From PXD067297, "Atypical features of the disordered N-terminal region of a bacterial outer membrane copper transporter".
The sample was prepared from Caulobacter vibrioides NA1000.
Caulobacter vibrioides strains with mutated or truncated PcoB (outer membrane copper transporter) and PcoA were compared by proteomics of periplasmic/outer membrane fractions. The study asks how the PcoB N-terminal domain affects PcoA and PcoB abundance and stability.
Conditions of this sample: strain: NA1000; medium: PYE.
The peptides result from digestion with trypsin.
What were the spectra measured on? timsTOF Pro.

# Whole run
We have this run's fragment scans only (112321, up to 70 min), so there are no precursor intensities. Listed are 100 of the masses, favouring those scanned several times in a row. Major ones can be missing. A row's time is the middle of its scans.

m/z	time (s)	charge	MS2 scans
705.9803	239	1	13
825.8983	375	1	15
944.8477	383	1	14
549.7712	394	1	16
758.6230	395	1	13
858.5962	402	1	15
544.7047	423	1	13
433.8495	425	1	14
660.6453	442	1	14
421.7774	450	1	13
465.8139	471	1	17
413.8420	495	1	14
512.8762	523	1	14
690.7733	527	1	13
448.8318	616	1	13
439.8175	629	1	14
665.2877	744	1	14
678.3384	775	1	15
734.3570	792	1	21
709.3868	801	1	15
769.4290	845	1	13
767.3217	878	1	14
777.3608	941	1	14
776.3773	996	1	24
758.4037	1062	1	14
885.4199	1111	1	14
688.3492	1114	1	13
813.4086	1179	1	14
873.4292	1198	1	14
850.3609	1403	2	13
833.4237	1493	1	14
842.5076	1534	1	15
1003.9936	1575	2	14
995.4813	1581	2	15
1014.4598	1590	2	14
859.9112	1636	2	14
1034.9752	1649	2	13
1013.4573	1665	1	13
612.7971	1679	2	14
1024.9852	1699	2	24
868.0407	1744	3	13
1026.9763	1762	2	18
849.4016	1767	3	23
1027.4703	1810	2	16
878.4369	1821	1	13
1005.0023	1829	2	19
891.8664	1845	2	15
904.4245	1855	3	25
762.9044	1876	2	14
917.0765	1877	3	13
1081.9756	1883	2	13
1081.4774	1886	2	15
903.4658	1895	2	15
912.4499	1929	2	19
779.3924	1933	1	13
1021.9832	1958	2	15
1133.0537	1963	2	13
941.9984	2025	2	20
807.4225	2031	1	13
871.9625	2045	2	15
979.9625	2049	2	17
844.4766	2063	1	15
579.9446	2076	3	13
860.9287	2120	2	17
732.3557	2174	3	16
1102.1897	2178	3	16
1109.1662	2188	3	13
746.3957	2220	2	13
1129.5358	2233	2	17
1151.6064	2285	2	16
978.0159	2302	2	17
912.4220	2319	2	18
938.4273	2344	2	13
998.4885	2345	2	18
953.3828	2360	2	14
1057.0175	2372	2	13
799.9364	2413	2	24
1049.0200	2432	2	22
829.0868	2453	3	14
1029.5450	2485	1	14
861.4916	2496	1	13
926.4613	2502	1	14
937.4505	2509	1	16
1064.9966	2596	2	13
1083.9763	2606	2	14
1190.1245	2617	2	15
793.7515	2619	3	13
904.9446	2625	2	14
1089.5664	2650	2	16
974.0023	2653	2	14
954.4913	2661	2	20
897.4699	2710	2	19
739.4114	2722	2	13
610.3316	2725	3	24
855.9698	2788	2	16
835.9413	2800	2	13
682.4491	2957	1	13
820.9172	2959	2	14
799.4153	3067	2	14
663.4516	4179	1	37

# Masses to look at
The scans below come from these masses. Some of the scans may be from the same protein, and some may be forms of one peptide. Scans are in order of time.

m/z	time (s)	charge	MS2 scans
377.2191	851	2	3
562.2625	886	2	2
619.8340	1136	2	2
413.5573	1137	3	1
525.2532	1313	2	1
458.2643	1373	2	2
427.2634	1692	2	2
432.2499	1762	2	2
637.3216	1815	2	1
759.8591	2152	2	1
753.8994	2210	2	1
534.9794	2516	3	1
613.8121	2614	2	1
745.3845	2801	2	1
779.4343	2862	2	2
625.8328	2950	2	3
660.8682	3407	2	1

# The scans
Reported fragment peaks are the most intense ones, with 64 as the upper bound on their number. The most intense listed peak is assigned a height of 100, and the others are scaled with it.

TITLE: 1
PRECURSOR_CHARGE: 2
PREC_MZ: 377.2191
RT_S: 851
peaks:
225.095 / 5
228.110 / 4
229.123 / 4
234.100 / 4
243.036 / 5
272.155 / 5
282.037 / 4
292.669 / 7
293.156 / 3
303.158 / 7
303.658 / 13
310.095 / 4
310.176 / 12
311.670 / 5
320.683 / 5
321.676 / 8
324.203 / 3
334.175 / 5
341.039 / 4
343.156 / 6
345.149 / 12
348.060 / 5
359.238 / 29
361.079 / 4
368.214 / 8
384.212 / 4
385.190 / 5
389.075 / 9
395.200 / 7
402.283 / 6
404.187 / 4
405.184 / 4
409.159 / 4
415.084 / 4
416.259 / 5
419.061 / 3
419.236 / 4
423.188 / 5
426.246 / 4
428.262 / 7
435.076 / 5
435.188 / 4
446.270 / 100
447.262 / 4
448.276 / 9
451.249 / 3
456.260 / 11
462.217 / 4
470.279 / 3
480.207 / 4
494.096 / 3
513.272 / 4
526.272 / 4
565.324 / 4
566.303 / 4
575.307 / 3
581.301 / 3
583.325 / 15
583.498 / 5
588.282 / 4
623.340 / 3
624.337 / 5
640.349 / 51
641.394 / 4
Ion assignments: 225.10 -> internal HS; 311.67 -> y6-H2O 2+; 320.68 -> y6 2+; 359.24 -> y3; 368.21 -> parent-H2O 2+; 395.20 -> b4; 428.26 -> y4-H2O; 446.27 -> y4; 565.32 -> y5-H2O; 566.30 -> y5-NH3; 583.33 -> y5; 640.35 -> y6
Best hit: LGHSLAR
Confidence: 45%
Close rivals: none

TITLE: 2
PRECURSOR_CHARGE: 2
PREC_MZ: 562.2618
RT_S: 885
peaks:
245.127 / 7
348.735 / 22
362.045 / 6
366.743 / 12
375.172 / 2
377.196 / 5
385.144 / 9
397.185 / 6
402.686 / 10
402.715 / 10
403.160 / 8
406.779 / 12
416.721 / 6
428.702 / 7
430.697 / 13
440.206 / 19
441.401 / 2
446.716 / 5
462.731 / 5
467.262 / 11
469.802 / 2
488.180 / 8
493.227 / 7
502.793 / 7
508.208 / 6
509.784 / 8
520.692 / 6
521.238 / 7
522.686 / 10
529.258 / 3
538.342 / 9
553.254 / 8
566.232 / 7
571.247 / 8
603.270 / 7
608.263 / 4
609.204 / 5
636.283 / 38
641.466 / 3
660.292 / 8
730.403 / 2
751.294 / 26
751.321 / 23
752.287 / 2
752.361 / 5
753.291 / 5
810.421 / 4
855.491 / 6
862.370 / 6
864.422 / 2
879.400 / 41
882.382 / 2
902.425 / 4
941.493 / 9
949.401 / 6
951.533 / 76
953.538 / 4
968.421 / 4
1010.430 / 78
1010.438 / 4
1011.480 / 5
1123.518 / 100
Ion assignments: 375.17 -> internal MKD; 377.20 -> y3; 440.21 -> y8 2+; 553.25 -> parent-H2O 2+; 603.27 -> b5; 636.28 -> y6; 660.29 -> b6; 751.29 -> y7; 862.37 -> y8-NH3; 879.40 -> y8; 949.40 -> b9; 1010.44 -> y9; 1123.52 -> parent
Best hit: IMKDDGSMAR
Confidence: 99%
Close rivals: none

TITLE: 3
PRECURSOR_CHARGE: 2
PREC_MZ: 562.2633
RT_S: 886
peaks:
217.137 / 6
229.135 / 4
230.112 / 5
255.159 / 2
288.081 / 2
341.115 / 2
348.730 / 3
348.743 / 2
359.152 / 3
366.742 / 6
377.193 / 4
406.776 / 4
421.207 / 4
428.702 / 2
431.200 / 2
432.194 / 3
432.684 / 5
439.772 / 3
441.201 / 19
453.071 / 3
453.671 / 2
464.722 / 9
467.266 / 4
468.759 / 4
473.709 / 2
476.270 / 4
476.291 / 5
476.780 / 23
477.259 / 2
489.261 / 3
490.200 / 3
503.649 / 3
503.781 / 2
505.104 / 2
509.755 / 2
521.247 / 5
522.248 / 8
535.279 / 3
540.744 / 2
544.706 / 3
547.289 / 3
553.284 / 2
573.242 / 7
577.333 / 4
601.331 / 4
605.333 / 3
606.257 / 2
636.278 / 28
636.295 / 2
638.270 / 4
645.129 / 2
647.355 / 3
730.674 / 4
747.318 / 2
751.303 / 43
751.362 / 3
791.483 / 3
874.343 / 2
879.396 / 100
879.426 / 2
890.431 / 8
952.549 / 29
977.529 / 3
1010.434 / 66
The same precursor as scan 2 and at about the same time. Shared peaks include scan 2's y3, y6, y7, y8 and y9.
Ion assignments: 217.14 -> a2; 288.08 -> internal DDG; 359.15 -> internal KDD; 377.19 -> y3; 431.20 -> y8-H2O 2+; 521.25 -> y5; 636.28 -> y6; 751.30 -> y7; 879.40 -> y8; 1010.43 -> y9
Best hit: IMKDDGSMAR
Confidence: 99%
Close rivals: none

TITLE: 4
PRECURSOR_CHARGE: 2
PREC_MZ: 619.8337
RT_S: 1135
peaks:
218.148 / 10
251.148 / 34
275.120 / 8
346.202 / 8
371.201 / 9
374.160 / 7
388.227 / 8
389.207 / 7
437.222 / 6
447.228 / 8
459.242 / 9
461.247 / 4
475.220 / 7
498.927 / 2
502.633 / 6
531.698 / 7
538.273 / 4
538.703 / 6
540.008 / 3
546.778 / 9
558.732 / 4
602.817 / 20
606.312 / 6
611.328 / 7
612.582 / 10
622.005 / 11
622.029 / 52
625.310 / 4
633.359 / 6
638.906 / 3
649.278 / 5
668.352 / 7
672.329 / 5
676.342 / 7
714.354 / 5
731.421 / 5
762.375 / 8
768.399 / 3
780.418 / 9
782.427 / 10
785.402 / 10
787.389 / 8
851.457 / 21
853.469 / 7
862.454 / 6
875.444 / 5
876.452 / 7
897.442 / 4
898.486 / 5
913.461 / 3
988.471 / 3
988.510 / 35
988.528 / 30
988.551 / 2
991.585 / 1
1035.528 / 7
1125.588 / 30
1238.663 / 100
Ion assignments: 251.15 -> b2; 346.20 -> y4; 447.23 -> b8 2+; 459.24 -> b4; 546.78 -> b11 2+; 606.31 -> b5; 611.33 -> parent-NH3 2+; 633.36 -> y7; 762.38 -> b7-H2O; 780.42 -> y8; 851.46 -> y9; 875.44 -> b8-H2O; 988.53 -> y10; 1035.53 -> b10; 1125.59 -> y11
Best hit: LHHAFSSIAAGK
Confidence: 99%
Close rivals: none

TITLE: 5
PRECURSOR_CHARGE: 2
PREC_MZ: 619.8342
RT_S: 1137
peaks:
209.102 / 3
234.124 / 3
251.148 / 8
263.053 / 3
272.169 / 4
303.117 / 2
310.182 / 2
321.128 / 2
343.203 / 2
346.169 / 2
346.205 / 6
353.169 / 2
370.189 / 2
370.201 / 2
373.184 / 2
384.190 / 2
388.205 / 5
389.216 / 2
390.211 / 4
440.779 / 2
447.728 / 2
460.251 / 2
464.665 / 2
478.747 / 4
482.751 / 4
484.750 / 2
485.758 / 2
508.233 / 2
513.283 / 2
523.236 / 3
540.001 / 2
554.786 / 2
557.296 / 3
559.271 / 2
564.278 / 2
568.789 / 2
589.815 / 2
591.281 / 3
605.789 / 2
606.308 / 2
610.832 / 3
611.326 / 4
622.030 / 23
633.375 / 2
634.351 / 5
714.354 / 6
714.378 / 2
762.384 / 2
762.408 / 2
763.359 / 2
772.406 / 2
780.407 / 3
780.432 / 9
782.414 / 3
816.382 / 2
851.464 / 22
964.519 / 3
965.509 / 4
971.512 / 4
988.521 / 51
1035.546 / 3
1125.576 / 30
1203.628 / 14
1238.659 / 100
The same precursor as scan 4 and at about the same time. Shared peaks include that scan's b2, b5, b10, y4, y8, y9, y10 and y11.
Ion assignments: 209.10 -> internal HA; 251.15 -> b2; 346.21 -> y4; 370.20 -> b3-H2O; 388.21 -> b3; 482.75 -> b9 2+; 485.76 -> y10-H2O 2+; 554.79 -> y11-NH3 2+; 606.31 -> b5; 610.83 -> parent-H2O 2+; 611.33 -> parent-NH3 2+; 762.41 -> y8-H2O; 780.43 -> y8; 851.46 -> y9; 964.52 -> b9; 971.51 -> y10-NH3; 988.52 -> y10; 1035.55 -> b10; 1125.58 -> y11; 1238.66 -> parent
Best hit: LHHAFSSIAAGK
Confidence: 99%
Close rivals: none

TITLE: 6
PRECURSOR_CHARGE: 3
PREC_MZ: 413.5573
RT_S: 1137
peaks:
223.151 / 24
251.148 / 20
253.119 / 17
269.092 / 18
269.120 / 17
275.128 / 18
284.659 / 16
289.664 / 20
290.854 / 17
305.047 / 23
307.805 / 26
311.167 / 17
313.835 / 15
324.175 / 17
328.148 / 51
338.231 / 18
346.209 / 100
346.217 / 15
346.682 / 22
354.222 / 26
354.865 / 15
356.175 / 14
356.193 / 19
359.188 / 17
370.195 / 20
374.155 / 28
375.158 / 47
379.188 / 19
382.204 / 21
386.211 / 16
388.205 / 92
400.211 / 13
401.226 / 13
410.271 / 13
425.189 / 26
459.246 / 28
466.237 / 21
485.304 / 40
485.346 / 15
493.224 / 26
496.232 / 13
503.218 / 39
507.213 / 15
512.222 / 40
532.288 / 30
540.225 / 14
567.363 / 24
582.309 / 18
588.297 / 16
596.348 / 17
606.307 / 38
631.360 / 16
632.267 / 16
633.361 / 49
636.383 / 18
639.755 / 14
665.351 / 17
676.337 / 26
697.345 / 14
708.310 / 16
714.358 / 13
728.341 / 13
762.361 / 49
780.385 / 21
Same neutral mass as scan 4, in a different charge state and at about the same time. The peaks in common include scan 4's b2, b4, b5, y4 and y7.
Ion assignments: 223.15 -> a2; 251.15 -> b2; 346.21 -> y4; 370.20 -> b3-H2O; 382.20 -> y8-NH3 2+; 388.21 -> b3; 459.25 -> b4; 588.30 -> b5-H2O; 606.31 -> b5; 633.36 -> y7; 762.36 -> b7-H2O; 780.39 -> b7
Best hit: LHHAFSSIAAGK
Confidence: 90%
Close rivals: none

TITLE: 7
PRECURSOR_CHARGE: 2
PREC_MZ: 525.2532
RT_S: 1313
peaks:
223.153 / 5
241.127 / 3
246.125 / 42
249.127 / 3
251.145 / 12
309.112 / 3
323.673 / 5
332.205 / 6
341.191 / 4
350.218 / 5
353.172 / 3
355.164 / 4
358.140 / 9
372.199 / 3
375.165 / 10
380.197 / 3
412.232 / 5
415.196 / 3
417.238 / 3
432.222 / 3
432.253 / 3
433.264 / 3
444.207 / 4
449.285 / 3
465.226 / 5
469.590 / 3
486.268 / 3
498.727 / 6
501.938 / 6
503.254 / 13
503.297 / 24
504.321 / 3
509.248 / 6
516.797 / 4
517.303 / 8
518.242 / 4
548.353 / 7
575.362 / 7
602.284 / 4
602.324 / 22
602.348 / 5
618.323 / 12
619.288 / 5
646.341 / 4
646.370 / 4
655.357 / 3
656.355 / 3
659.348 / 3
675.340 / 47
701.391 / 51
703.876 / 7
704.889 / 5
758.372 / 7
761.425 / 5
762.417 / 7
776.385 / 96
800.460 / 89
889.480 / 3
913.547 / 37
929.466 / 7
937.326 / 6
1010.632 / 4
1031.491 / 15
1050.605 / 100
Ion assignments: 246.13 -> a2; 375.17 -> b3; 432.25 -> y4; 486.27 -> y5-NH3; 503.30 -> y5; 618.32 -> y6; 675.34 -> y7; 758.37 -> y8-H2O; 776.39 -> y8; 889.48 -> y9
Best hit: C(cam)LTGDALGSR
Confidence: 99%
Close rivals: none

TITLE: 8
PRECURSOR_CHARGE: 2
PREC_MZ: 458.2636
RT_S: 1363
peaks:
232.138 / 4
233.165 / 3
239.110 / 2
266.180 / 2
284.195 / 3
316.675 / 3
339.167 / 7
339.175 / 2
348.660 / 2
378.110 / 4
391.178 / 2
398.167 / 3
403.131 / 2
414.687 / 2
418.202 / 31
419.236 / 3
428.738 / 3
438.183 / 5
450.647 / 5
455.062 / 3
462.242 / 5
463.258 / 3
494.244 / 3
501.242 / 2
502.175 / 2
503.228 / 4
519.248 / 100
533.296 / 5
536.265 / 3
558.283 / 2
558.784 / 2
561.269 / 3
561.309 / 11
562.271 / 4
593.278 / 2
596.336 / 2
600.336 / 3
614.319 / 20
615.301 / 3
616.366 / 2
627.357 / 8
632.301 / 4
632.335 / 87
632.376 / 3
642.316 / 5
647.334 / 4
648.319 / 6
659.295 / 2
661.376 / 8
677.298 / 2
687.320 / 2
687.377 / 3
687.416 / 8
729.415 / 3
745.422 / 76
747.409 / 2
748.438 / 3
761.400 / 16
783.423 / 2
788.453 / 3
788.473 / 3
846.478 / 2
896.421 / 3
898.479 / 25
Ion assignments: 232.14 -> y2; 284.20 -> b3; 316.68 -> y6 2+; 418.20 -> y4; 501.24 -> y5-H2O; 519.25 -> y5; 614.32 -> y6-H2O; 615.30 -> y6-NH3; 632.34 -> y6; 745.42 -> y7
Best hit: AVILTGEGR
Confidence: 98%
Close rivals: none

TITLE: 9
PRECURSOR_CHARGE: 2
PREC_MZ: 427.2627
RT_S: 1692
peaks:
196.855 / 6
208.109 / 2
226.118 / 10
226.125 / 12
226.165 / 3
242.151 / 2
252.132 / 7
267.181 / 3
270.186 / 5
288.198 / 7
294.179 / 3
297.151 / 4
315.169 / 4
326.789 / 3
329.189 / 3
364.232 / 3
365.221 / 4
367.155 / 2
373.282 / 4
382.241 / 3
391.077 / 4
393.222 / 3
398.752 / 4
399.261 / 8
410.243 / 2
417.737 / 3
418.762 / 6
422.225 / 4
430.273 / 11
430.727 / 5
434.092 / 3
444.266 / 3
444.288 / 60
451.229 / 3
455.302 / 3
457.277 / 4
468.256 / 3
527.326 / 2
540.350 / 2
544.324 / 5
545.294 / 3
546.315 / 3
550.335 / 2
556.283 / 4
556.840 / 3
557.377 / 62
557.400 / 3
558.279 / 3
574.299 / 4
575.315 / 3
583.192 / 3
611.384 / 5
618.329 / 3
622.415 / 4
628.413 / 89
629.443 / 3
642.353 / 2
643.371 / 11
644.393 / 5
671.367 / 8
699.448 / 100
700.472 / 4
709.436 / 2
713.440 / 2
Ion assignments: 208.11 -> b3-H2O; 226.12 -> b3; 242.15 -> internal ALG; 288.20 -> y2; 297.15 -> b4; 382.24 -> a5; 398.75 -> y8 2+; 410.24 -> b5; 444.29 -> y4; 540.35 -> y5-NH3; 557.38 -> y5; 611.38 -> y6-NH3; 628.41 -> y6; 699.45 -> y7
Best hit: GPAALGVIR
Confidence: 99%
Close rivals: none

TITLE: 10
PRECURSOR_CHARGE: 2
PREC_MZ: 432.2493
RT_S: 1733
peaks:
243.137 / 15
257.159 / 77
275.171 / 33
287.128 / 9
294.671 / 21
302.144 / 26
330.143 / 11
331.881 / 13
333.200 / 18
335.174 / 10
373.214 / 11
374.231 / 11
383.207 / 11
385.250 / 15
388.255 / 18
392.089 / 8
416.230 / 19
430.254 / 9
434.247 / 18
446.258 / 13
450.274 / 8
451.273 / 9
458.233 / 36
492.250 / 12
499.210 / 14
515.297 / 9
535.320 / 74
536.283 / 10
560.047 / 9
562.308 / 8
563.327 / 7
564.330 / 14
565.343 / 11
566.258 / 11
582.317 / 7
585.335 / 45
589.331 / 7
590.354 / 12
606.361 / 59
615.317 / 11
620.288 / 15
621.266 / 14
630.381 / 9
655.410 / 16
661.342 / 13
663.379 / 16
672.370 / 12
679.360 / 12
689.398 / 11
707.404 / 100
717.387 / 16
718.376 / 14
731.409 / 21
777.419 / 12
Ion assignments: 257.16 -> y2-H2O; 275.17 -> y2; 388.26 -> y3; 458.23 -> b5-H2O; 535.32 -> y4; 589.33 -> b6; 606.36 -> y5; 689.40 -> y6-H2O; 707.40 -> y6; 717.39 -> b7
Best hit: GVTAFLQK
Confidence: 99%
Close rivals: none

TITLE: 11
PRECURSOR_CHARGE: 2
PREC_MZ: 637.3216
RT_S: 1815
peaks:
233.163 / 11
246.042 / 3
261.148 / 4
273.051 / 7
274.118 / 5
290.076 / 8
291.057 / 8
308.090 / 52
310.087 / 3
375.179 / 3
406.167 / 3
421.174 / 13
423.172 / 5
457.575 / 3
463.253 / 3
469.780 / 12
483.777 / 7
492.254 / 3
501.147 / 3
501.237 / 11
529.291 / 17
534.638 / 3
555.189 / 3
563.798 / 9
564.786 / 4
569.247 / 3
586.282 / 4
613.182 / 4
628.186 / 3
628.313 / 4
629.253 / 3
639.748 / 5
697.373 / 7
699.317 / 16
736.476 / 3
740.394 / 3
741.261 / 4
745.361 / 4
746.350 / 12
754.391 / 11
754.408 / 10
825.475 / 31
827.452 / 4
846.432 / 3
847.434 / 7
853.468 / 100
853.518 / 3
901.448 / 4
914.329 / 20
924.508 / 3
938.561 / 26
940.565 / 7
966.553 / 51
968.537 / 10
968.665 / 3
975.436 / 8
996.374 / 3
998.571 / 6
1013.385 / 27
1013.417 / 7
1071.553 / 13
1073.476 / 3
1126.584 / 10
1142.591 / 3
Ion assignments: 290.08 -> y2-H2O; 308.09 -> y2; 421.17 -> y3; 483.78 -> b10 2+; 529.29 -> b5; 563.80 -> b11 2+; 628.31 -> parent-H2O 2+; 697.37 -> b7; 745.36 -> y7; 754.41 -> b8; 825.48 -> a9; 853.47 -> b9; 901.45 -> y8; 938.56 -> a10; 966.55 -> b10; 1071.55 -> y10; 1126.58 -> b11; 1142.59 -> y11
Best hit: MAGLRPAGVIC(cam)E
Confidence: 99%
Close rivals: none

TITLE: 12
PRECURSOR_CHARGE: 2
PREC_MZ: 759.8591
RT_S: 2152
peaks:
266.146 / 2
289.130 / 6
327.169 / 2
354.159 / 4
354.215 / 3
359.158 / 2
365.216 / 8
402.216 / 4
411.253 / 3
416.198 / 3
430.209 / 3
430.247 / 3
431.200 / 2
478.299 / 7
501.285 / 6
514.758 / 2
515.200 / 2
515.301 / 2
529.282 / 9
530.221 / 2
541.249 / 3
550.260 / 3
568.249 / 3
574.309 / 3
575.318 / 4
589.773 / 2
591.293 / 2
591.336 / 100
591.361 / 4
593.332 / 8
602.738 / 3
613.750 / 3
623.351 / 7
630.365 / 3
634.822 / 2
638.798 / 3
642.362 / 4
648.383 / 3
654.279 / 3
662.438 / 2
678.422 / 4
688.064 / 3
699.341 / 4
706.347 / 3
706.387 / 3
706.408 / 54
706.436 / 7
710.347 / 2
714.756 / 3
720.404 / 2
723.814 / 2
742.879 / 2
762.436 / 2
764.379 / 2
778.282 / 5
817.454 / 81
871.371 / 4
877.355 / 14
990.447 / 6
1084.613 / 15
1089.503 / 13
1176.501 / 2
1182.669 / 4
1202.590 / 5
Ion assignments: 402.22 -> a5; 430.21 -> b5; 501.29 -> a6; 529.28 -> b6; 530.22 -> y4-H2O; 642.36 -> b7; 778.28 -> y6; 877.36 -> y7; 990.45 -> y8; 1089.50 -> y9; 1202.59 -> y10
Best hit: AGGMIVLVDDEDRE
Confidence: 85%
Close rivals: none

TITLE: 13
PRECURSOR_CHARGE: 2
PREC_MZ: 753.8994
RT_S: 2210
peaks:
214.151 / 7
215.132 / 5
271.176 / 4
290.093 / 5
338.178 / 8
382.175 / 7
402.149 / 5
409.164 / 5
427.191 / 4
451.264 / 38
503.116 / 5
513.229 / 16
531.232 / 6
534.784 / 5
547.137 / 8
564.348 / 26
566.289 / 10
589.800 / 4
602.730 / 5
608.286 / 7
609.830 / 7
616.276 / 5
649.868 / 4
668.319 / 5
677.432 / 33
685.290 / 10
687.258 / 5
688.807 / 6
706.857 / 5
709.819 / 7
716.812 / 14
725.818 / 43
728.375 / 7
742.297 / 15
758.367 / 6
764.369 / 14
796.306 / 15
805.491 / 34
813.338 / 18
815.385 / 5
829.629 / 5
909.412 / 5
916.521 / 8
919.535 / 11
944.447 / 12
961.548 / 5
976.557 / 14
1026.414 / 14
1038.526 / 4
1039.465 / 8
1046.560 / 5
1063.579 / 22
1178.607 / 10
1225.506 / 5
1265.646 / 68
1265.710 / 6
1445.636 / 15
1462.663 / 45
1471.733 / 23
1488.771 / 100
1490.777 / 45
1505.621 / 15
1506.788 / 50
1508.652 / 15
Ion assignments: 214.15 -> a2; 271.18 -> y2-NH3; 451.26 -> y3; 513.23 -> b5-H2O; 531.23 -> b5; 564.35 -> y4; 677.43 -> y5; 742.30 -> b8-NH3; 805.49 -> y7; 813.34 -> b9-NH3; 919.54 -> y8; 976.56 -> y9; 1038.53 -> b11-H2O; 1046.56 -> y10-NH3; 1063.58 -> y10; 1178.61 -> y11; 1265.65 -> y12; 1506.79 -> parent
Best hit: QISDSGNGALIYLR
Confidence: 99%
Close rivals: none

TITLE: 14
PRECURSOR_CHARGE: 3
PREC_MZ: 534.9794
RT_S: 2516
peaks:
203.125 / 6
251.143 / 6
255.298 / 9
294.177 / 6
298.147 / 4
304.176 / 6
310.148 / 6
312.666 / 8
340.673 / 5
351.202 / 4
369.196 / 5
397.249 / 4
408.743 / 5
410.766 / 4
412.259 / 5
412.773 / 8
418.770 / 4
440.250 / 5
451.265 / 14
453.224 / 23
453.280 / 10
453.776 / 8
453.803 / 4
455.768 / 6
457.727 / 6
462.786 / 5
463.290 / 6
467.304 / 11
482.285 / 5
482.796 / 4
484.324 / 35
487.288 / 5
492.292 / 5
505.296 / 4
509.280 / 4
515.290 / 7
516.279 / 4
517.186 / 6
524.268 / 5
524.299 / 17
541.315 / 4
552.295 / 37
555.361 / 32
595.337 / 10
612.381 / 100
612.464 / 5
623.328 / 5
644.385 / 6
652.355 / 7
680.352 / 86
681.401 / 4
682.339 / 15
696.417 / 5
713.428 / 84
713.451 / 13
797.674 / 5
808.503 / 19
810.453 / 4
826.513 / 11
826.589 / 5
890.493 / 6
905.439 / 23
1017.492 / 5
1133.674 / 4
Ion assignments: 304.18 -> b3-H2O; 440.25 -> internal PLTGA; 453.22 -> b4; 453.28 -> y9-H2O 2+; 453.78 -> y9-NH3 2+; 482.29 -> y10-NH3 2+; 484.32 -> y4; 524.30 -> a5; 552.30 -> b5; 555.36 -> y5; 595.34 -> a6; 612.38 -> y6; 623.33 -> b6; 652.36 -> a7; 680.35 -> b7; 713.43 -> y7; 808.50 -> y8-H2O; 826.51 -> y8; 890.49 -> b9; 1133.67 -> y12-NH3
Best hit: HLAMVAGPLTGAPLVR
Confidence: 90%
Close rivals: none

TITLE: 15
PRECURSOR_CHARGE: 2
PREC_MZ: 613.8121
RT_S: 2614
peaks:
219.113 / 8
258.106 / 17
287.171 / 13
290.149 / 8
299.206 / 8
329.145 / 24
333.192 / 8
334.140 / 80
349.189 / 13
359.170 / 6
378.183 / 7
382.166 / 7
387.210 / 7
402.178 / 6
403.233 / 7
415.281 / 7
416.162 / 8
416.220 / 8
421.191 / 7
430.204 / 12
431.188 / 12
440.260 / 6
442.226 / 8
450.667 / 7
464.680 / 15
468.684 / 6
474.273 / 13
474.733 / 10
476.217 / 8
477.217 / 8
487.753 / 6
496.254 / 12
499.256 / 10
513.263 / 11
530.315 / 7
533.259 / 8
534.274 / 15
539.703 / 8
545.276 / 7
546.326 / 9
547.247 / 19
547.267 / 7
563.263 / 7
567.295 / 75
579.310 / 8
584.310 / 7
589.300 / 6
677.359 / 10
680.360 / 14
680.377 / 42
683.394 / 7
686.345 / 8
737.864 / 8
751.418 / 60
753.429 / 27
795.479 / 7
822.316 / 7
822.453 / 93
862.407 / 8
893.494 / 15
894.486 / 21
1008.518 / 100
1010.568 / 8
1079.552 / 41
Ion assignments: 219.11 -> b2; 258.11 -> internal ADA; 329.15 -> internal ADAA; 334.14 -> b3; 349.19 -> y3; 403.23 -> internal AIAF; 421.19 -> internal AFMA; 476.22 -> b5; 496.25 -> y4; 547.25 -> b6; 567.30 -> y5; 680.38 -> y6; 751.42 -> y7; 822.45 -> y8; 893.49 -> y9; 1008.52 -> y10; 1079.55 -> y11
Best hit: FADAAAIAFMAK
Confidence: 99%
Close rivals: none

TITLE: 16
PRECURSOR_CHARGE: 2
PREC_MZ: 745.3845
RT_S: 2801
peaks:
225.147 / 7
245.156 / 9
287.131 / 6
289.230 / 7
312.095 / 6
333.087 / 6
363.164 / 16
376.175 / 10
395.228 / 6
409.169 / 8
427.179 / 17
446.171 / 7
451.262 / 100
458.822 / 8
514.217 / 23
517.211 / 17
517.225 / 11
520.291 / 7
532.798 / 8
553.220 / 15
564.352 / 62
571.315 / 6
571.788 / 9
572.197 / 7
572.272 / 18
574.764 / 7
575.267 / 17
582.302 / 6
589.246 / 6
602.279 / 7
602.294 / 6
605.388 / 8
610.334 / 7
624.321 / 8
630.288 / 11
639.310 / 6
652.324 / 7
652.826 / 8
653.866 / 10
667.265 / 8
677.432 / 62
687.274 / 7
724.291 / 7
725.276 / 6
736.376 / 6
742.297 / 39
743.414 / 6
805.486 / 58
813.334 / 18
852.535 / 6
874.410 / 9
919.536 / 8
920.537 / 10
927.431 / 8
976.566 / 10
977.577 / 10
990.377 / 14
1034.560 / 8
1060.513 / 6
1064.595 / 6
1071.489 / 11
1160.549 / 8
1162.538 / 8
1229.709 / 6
Compared with scan 13, this peptide measures about 17.03 Da lighter. The peaks in common include scan 13's y3, y4, y5, y7, y8 and y9.
Ion assignments: 409.17 -> b4-H2O; 427.18 -> b4; 451.26 -> y3; 514.22 -> b5; 553.22 -> b6-H2O; 564.35 -> y4; 624.32 -> y12-H2O 2+; 667.27 -> b7-H2O; 677.43 -> y5; 724.29 -> b8-H2O; 725.28 -> b8-NH3; 736.38 -> parent-H2O 2+; 742.30 -> b8; 805.49 -> y7; 813.33 -> b9; 919.54 -> y8; 976.57 -> y9; 977.58 -> y9 M+1
Best hit: (pyro)-QISDSGNGALIYLR
Confidence: 99%
Close rivals: none

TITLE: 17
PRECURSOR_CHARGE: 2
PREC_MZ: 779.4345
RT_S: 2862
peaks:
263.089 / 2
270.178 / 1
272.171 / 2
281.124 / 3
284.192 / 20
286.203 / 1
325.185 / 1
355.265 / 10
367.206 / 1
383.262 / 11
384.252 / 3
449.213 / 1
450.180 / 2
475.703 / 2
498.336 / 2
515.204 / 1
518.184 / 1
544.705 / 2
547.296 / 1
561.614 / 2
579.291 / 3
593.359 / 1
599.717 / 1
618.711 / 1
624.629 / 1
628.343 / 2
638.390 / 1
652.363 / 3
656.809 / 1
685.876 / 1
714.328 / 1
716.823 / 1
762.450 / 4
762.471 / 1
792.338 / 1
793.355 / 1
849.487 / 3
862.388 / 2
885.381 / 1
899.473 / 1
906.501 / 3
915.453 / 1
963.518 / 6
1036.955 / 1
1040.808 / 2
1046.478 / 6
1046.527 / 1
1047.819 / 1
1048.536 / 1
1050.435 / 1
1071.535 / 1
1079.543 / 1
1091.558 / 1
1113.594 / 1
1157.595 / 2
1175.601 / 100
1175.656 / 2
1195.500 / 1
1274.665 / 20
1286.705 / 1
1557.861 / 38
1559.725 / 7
Ion assignments: 270.18 -> internal GLV; 272.17 -> y2; 284.19 -> b3; 383.26 -> b4; 498.34 -> y4; 515.20 -> internal PDGGST; 579.29 -> y11-H2O 2+; 652.36 -> b7; 685.88 -> y13-NH3 2+; 762.45 -> y6; 849.49 -> y7; 906.50 -> y8; 963.52 -> y9; 1157.60 -> y11-H2O; 1175.60 -> y11; 1274.67 -> y12; 1286.71 -> b13; 1557.86 -> parent
Best hit: IGLVPDGGSTYLLPR
Confidence: 99%
Close rivals: none

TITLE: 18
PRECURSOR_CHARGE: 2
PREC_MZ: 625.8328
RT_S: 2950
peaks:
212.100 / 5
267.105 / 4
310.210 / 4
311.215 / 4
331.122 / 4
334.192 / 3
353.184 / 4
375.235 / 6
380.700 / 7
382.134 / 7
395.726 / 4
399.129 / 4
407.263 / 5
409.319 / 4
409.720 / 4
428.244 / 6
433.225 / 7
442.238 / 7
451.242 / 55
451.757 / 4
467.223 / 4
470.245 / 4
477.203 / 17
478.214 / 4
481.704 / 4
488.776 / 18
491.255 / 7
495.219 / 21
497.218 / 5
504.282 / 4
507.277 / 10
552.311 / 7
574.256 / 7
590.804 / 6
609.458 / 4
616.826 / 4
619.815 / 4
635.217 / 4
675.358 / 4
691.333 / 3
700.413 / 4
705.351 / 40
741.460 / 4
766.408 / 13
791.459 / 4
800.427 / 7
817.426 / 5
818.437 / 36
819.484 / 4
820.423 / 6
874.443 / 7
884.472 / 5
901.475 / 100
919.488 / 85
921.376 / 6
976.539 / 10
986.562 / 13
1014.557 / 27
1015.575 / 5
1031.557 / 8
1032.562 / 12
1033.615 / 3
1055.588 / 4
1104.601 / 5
Ion assignments: 267.11 -> b2; 353.18 -> b6 2+; 382.13 -> b3; 409.72 -> b7 2+; 433.23 -> y4; 451.24 -> b8-H2O 2+; 467.22 -> a4; 477.20 -> b4-H2O; 495.22 -> b4; 552.31 -> b10 2+; 574.26 -> b5-H2O; 616.83 -> parent-H2O 2+; 705.35 -> b6; 800.43 -> b7-H2O; 818.44 -> b7; 901.48 -> b8-H2O; 919.49 -> b8; 1014.56 -> b9-H2O; 1032.56 -> b9
Best hit: EHDLPLLTIAE
Confidence: 99%
Close rivals: none

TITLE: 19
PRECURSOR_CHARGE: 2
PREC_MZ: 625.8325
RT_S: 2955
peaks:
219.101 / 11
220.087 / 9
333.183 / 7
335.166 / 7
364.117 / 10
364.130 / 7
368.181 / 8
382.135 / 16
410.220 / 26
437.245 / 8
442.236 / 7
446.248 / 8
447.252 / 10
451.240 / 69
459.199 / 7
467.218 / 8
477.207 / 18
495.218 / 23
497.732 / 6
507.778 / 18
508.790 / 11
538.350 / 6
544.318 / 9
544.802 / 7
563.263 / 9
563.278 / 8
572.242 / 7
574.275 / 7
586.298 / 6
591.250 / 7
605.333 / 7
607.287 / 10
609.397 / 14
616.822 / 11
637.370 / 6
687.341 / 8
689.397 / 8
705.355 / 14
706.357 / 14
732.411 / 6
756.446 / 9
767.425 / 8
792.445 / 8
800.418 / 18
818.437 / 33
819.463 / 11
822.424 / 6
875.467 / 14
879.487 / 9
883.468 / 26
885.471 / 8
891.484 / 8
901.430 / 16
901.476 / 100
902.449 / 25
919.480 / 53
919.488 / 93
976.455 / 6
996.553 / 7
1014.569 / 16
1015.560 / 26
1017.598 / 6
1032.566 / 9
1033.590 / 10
The same precursor as scan 18 and at about the same time. Shared peaks include that scan's b3, b4, b6, b7, b8 and b9.
Ion assignments: 219.10 -> y2; 364.13 -> b3-H2O; 382.14 -> b3; 451.24 -> b8-H2O 2+; 477.21 -> b4-H2O; 495.22 -> b4; 507.78 -> b9-H2O 2+; 609.40 -> internal PLLTIA; 616.82 -> parent-H2O 2+; 687.34 -> b6-H2O; 705.36 -> b6; 756.45 -> y7; 800.42 -> b7-H2O; 818.44 -> b7; 901.48 -> b8-H2O; 919.49 -> b8; 1014.57 -> b9-H2O; 1032.57 -> b9
Best hit: EHDLPLLTIAE
Confidence: 99%
Close rivals: none

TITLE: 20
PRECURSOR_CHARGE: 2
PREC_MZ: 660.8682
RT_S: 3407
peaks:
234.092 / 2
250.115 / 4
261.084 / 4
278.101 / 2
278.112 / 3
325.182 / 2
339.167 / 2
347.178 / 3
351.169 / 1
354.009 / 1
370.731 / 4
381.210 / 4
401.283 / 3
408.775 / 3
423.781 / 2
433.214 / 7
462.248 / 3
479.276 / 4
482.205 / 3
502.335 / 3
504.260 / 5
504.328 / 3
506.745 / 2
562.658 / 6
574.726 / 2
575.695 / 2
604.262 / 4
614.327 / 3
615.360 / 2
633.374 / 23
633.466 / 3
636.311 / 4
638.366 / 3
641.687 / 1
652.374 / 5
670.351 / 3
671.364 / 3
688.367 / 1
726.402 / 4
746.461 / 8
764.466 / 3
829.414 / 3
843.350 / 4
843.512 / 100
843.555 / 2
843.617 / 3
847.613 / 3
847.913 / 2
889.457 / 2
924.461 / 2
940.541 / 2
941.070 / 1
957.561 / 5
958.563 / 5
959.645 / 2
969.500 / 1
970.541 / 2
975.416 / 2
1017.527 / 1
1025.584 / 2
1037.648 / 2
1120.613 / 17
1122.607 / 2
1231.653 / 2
Ion assignments: 278.11 -> internal YN; 401.28 -> y3; 479.28 -> y8 2+; 502.34 -> y4; 615.36 -> y5-H2O; 633.37 -> y5; 670.35 -> b6-H2O; 688.37 -> b6; 746.46 -> y6; 843.51 -> y7; 940.54 -> y8-NH3; 957.56 -> y8; 958.56 -> y8 M+1; 1120.61 -> y9
Best hit: TVYNPLMTLLR
Confidence: 99%
Close rivals: none

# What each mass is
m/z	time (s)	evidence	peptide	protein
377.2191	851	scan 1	LGHSLAR (only a guess)	ribA, if the peptide is right
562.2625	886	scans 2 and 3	IMKDDGSMAR	ribA
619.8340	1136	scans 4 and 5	LHHAFSSIAAGK	Enoyl-CoA hydratase (A0A0H3C7R8)
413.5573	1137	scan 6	LHHAFSSIAAGK	Enoyl-CoA hydratase (A0A0H3C7R8)
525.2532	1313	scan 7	C(cam)LTGDALGSR	ribA
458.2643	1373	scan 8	AVILTGEGR	Enoyl-CoA hydratase (A0A0H3C7R8)
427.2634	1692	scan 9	GPAALGVIR	Enoyl-CoA hydratase (A0A0H3C7R8)
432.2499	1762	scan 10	GVTAFLQK	Enoyl-CoA hydratase (A0A0H3C7R8)
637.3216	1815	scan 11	MAGLRPAGVIC(cam)E	ribA
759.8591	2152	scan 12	AGGMIVLVDDEDRE	ribA
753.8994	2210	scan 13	QISDSGNGALIYLR	ribA
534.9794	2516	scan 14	HLAMVAGPLTGAPLVR	ribA
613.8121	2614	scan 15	FADAAAIAFMAK	ribA
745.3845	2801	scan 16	(pyro)-QISDSGNGALIYLR	ribA
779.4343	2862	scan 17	IGLVPDGGSTYLLPR	Enoyl-CoA hydratase (A0A0H3C7R8)
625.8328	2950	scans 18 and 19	EHDLPLLTIAE	ribA
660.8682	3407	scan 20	TVYNPLMTLLR	Enoyl-CoA hydratase (A0A0H3C7R8)

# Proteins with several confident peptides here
- Scans 2, 3, 7, 11, 12, 13, 14, 15, 16, 18 and 19: 8 peptides of Multifunctional fusion protein (ribA, A0A0H3C6U2). These scans cover residues 13-26, 37-48, 151-172, 182-192, 235-250, 255-264 and 278-291 of its 400 residues. Scan 1 may belong here too.
- Scans 4, 5, 6, 8, 9, 10, 17 and 20: 6 peptides of Enoyl-CoA hydratase (CCNA_01927, A0A0H3C7R8). These scans cover residues 36-47, 52-60, 92-102, 145-159, 210-218 and 252-259 of its 267 residues.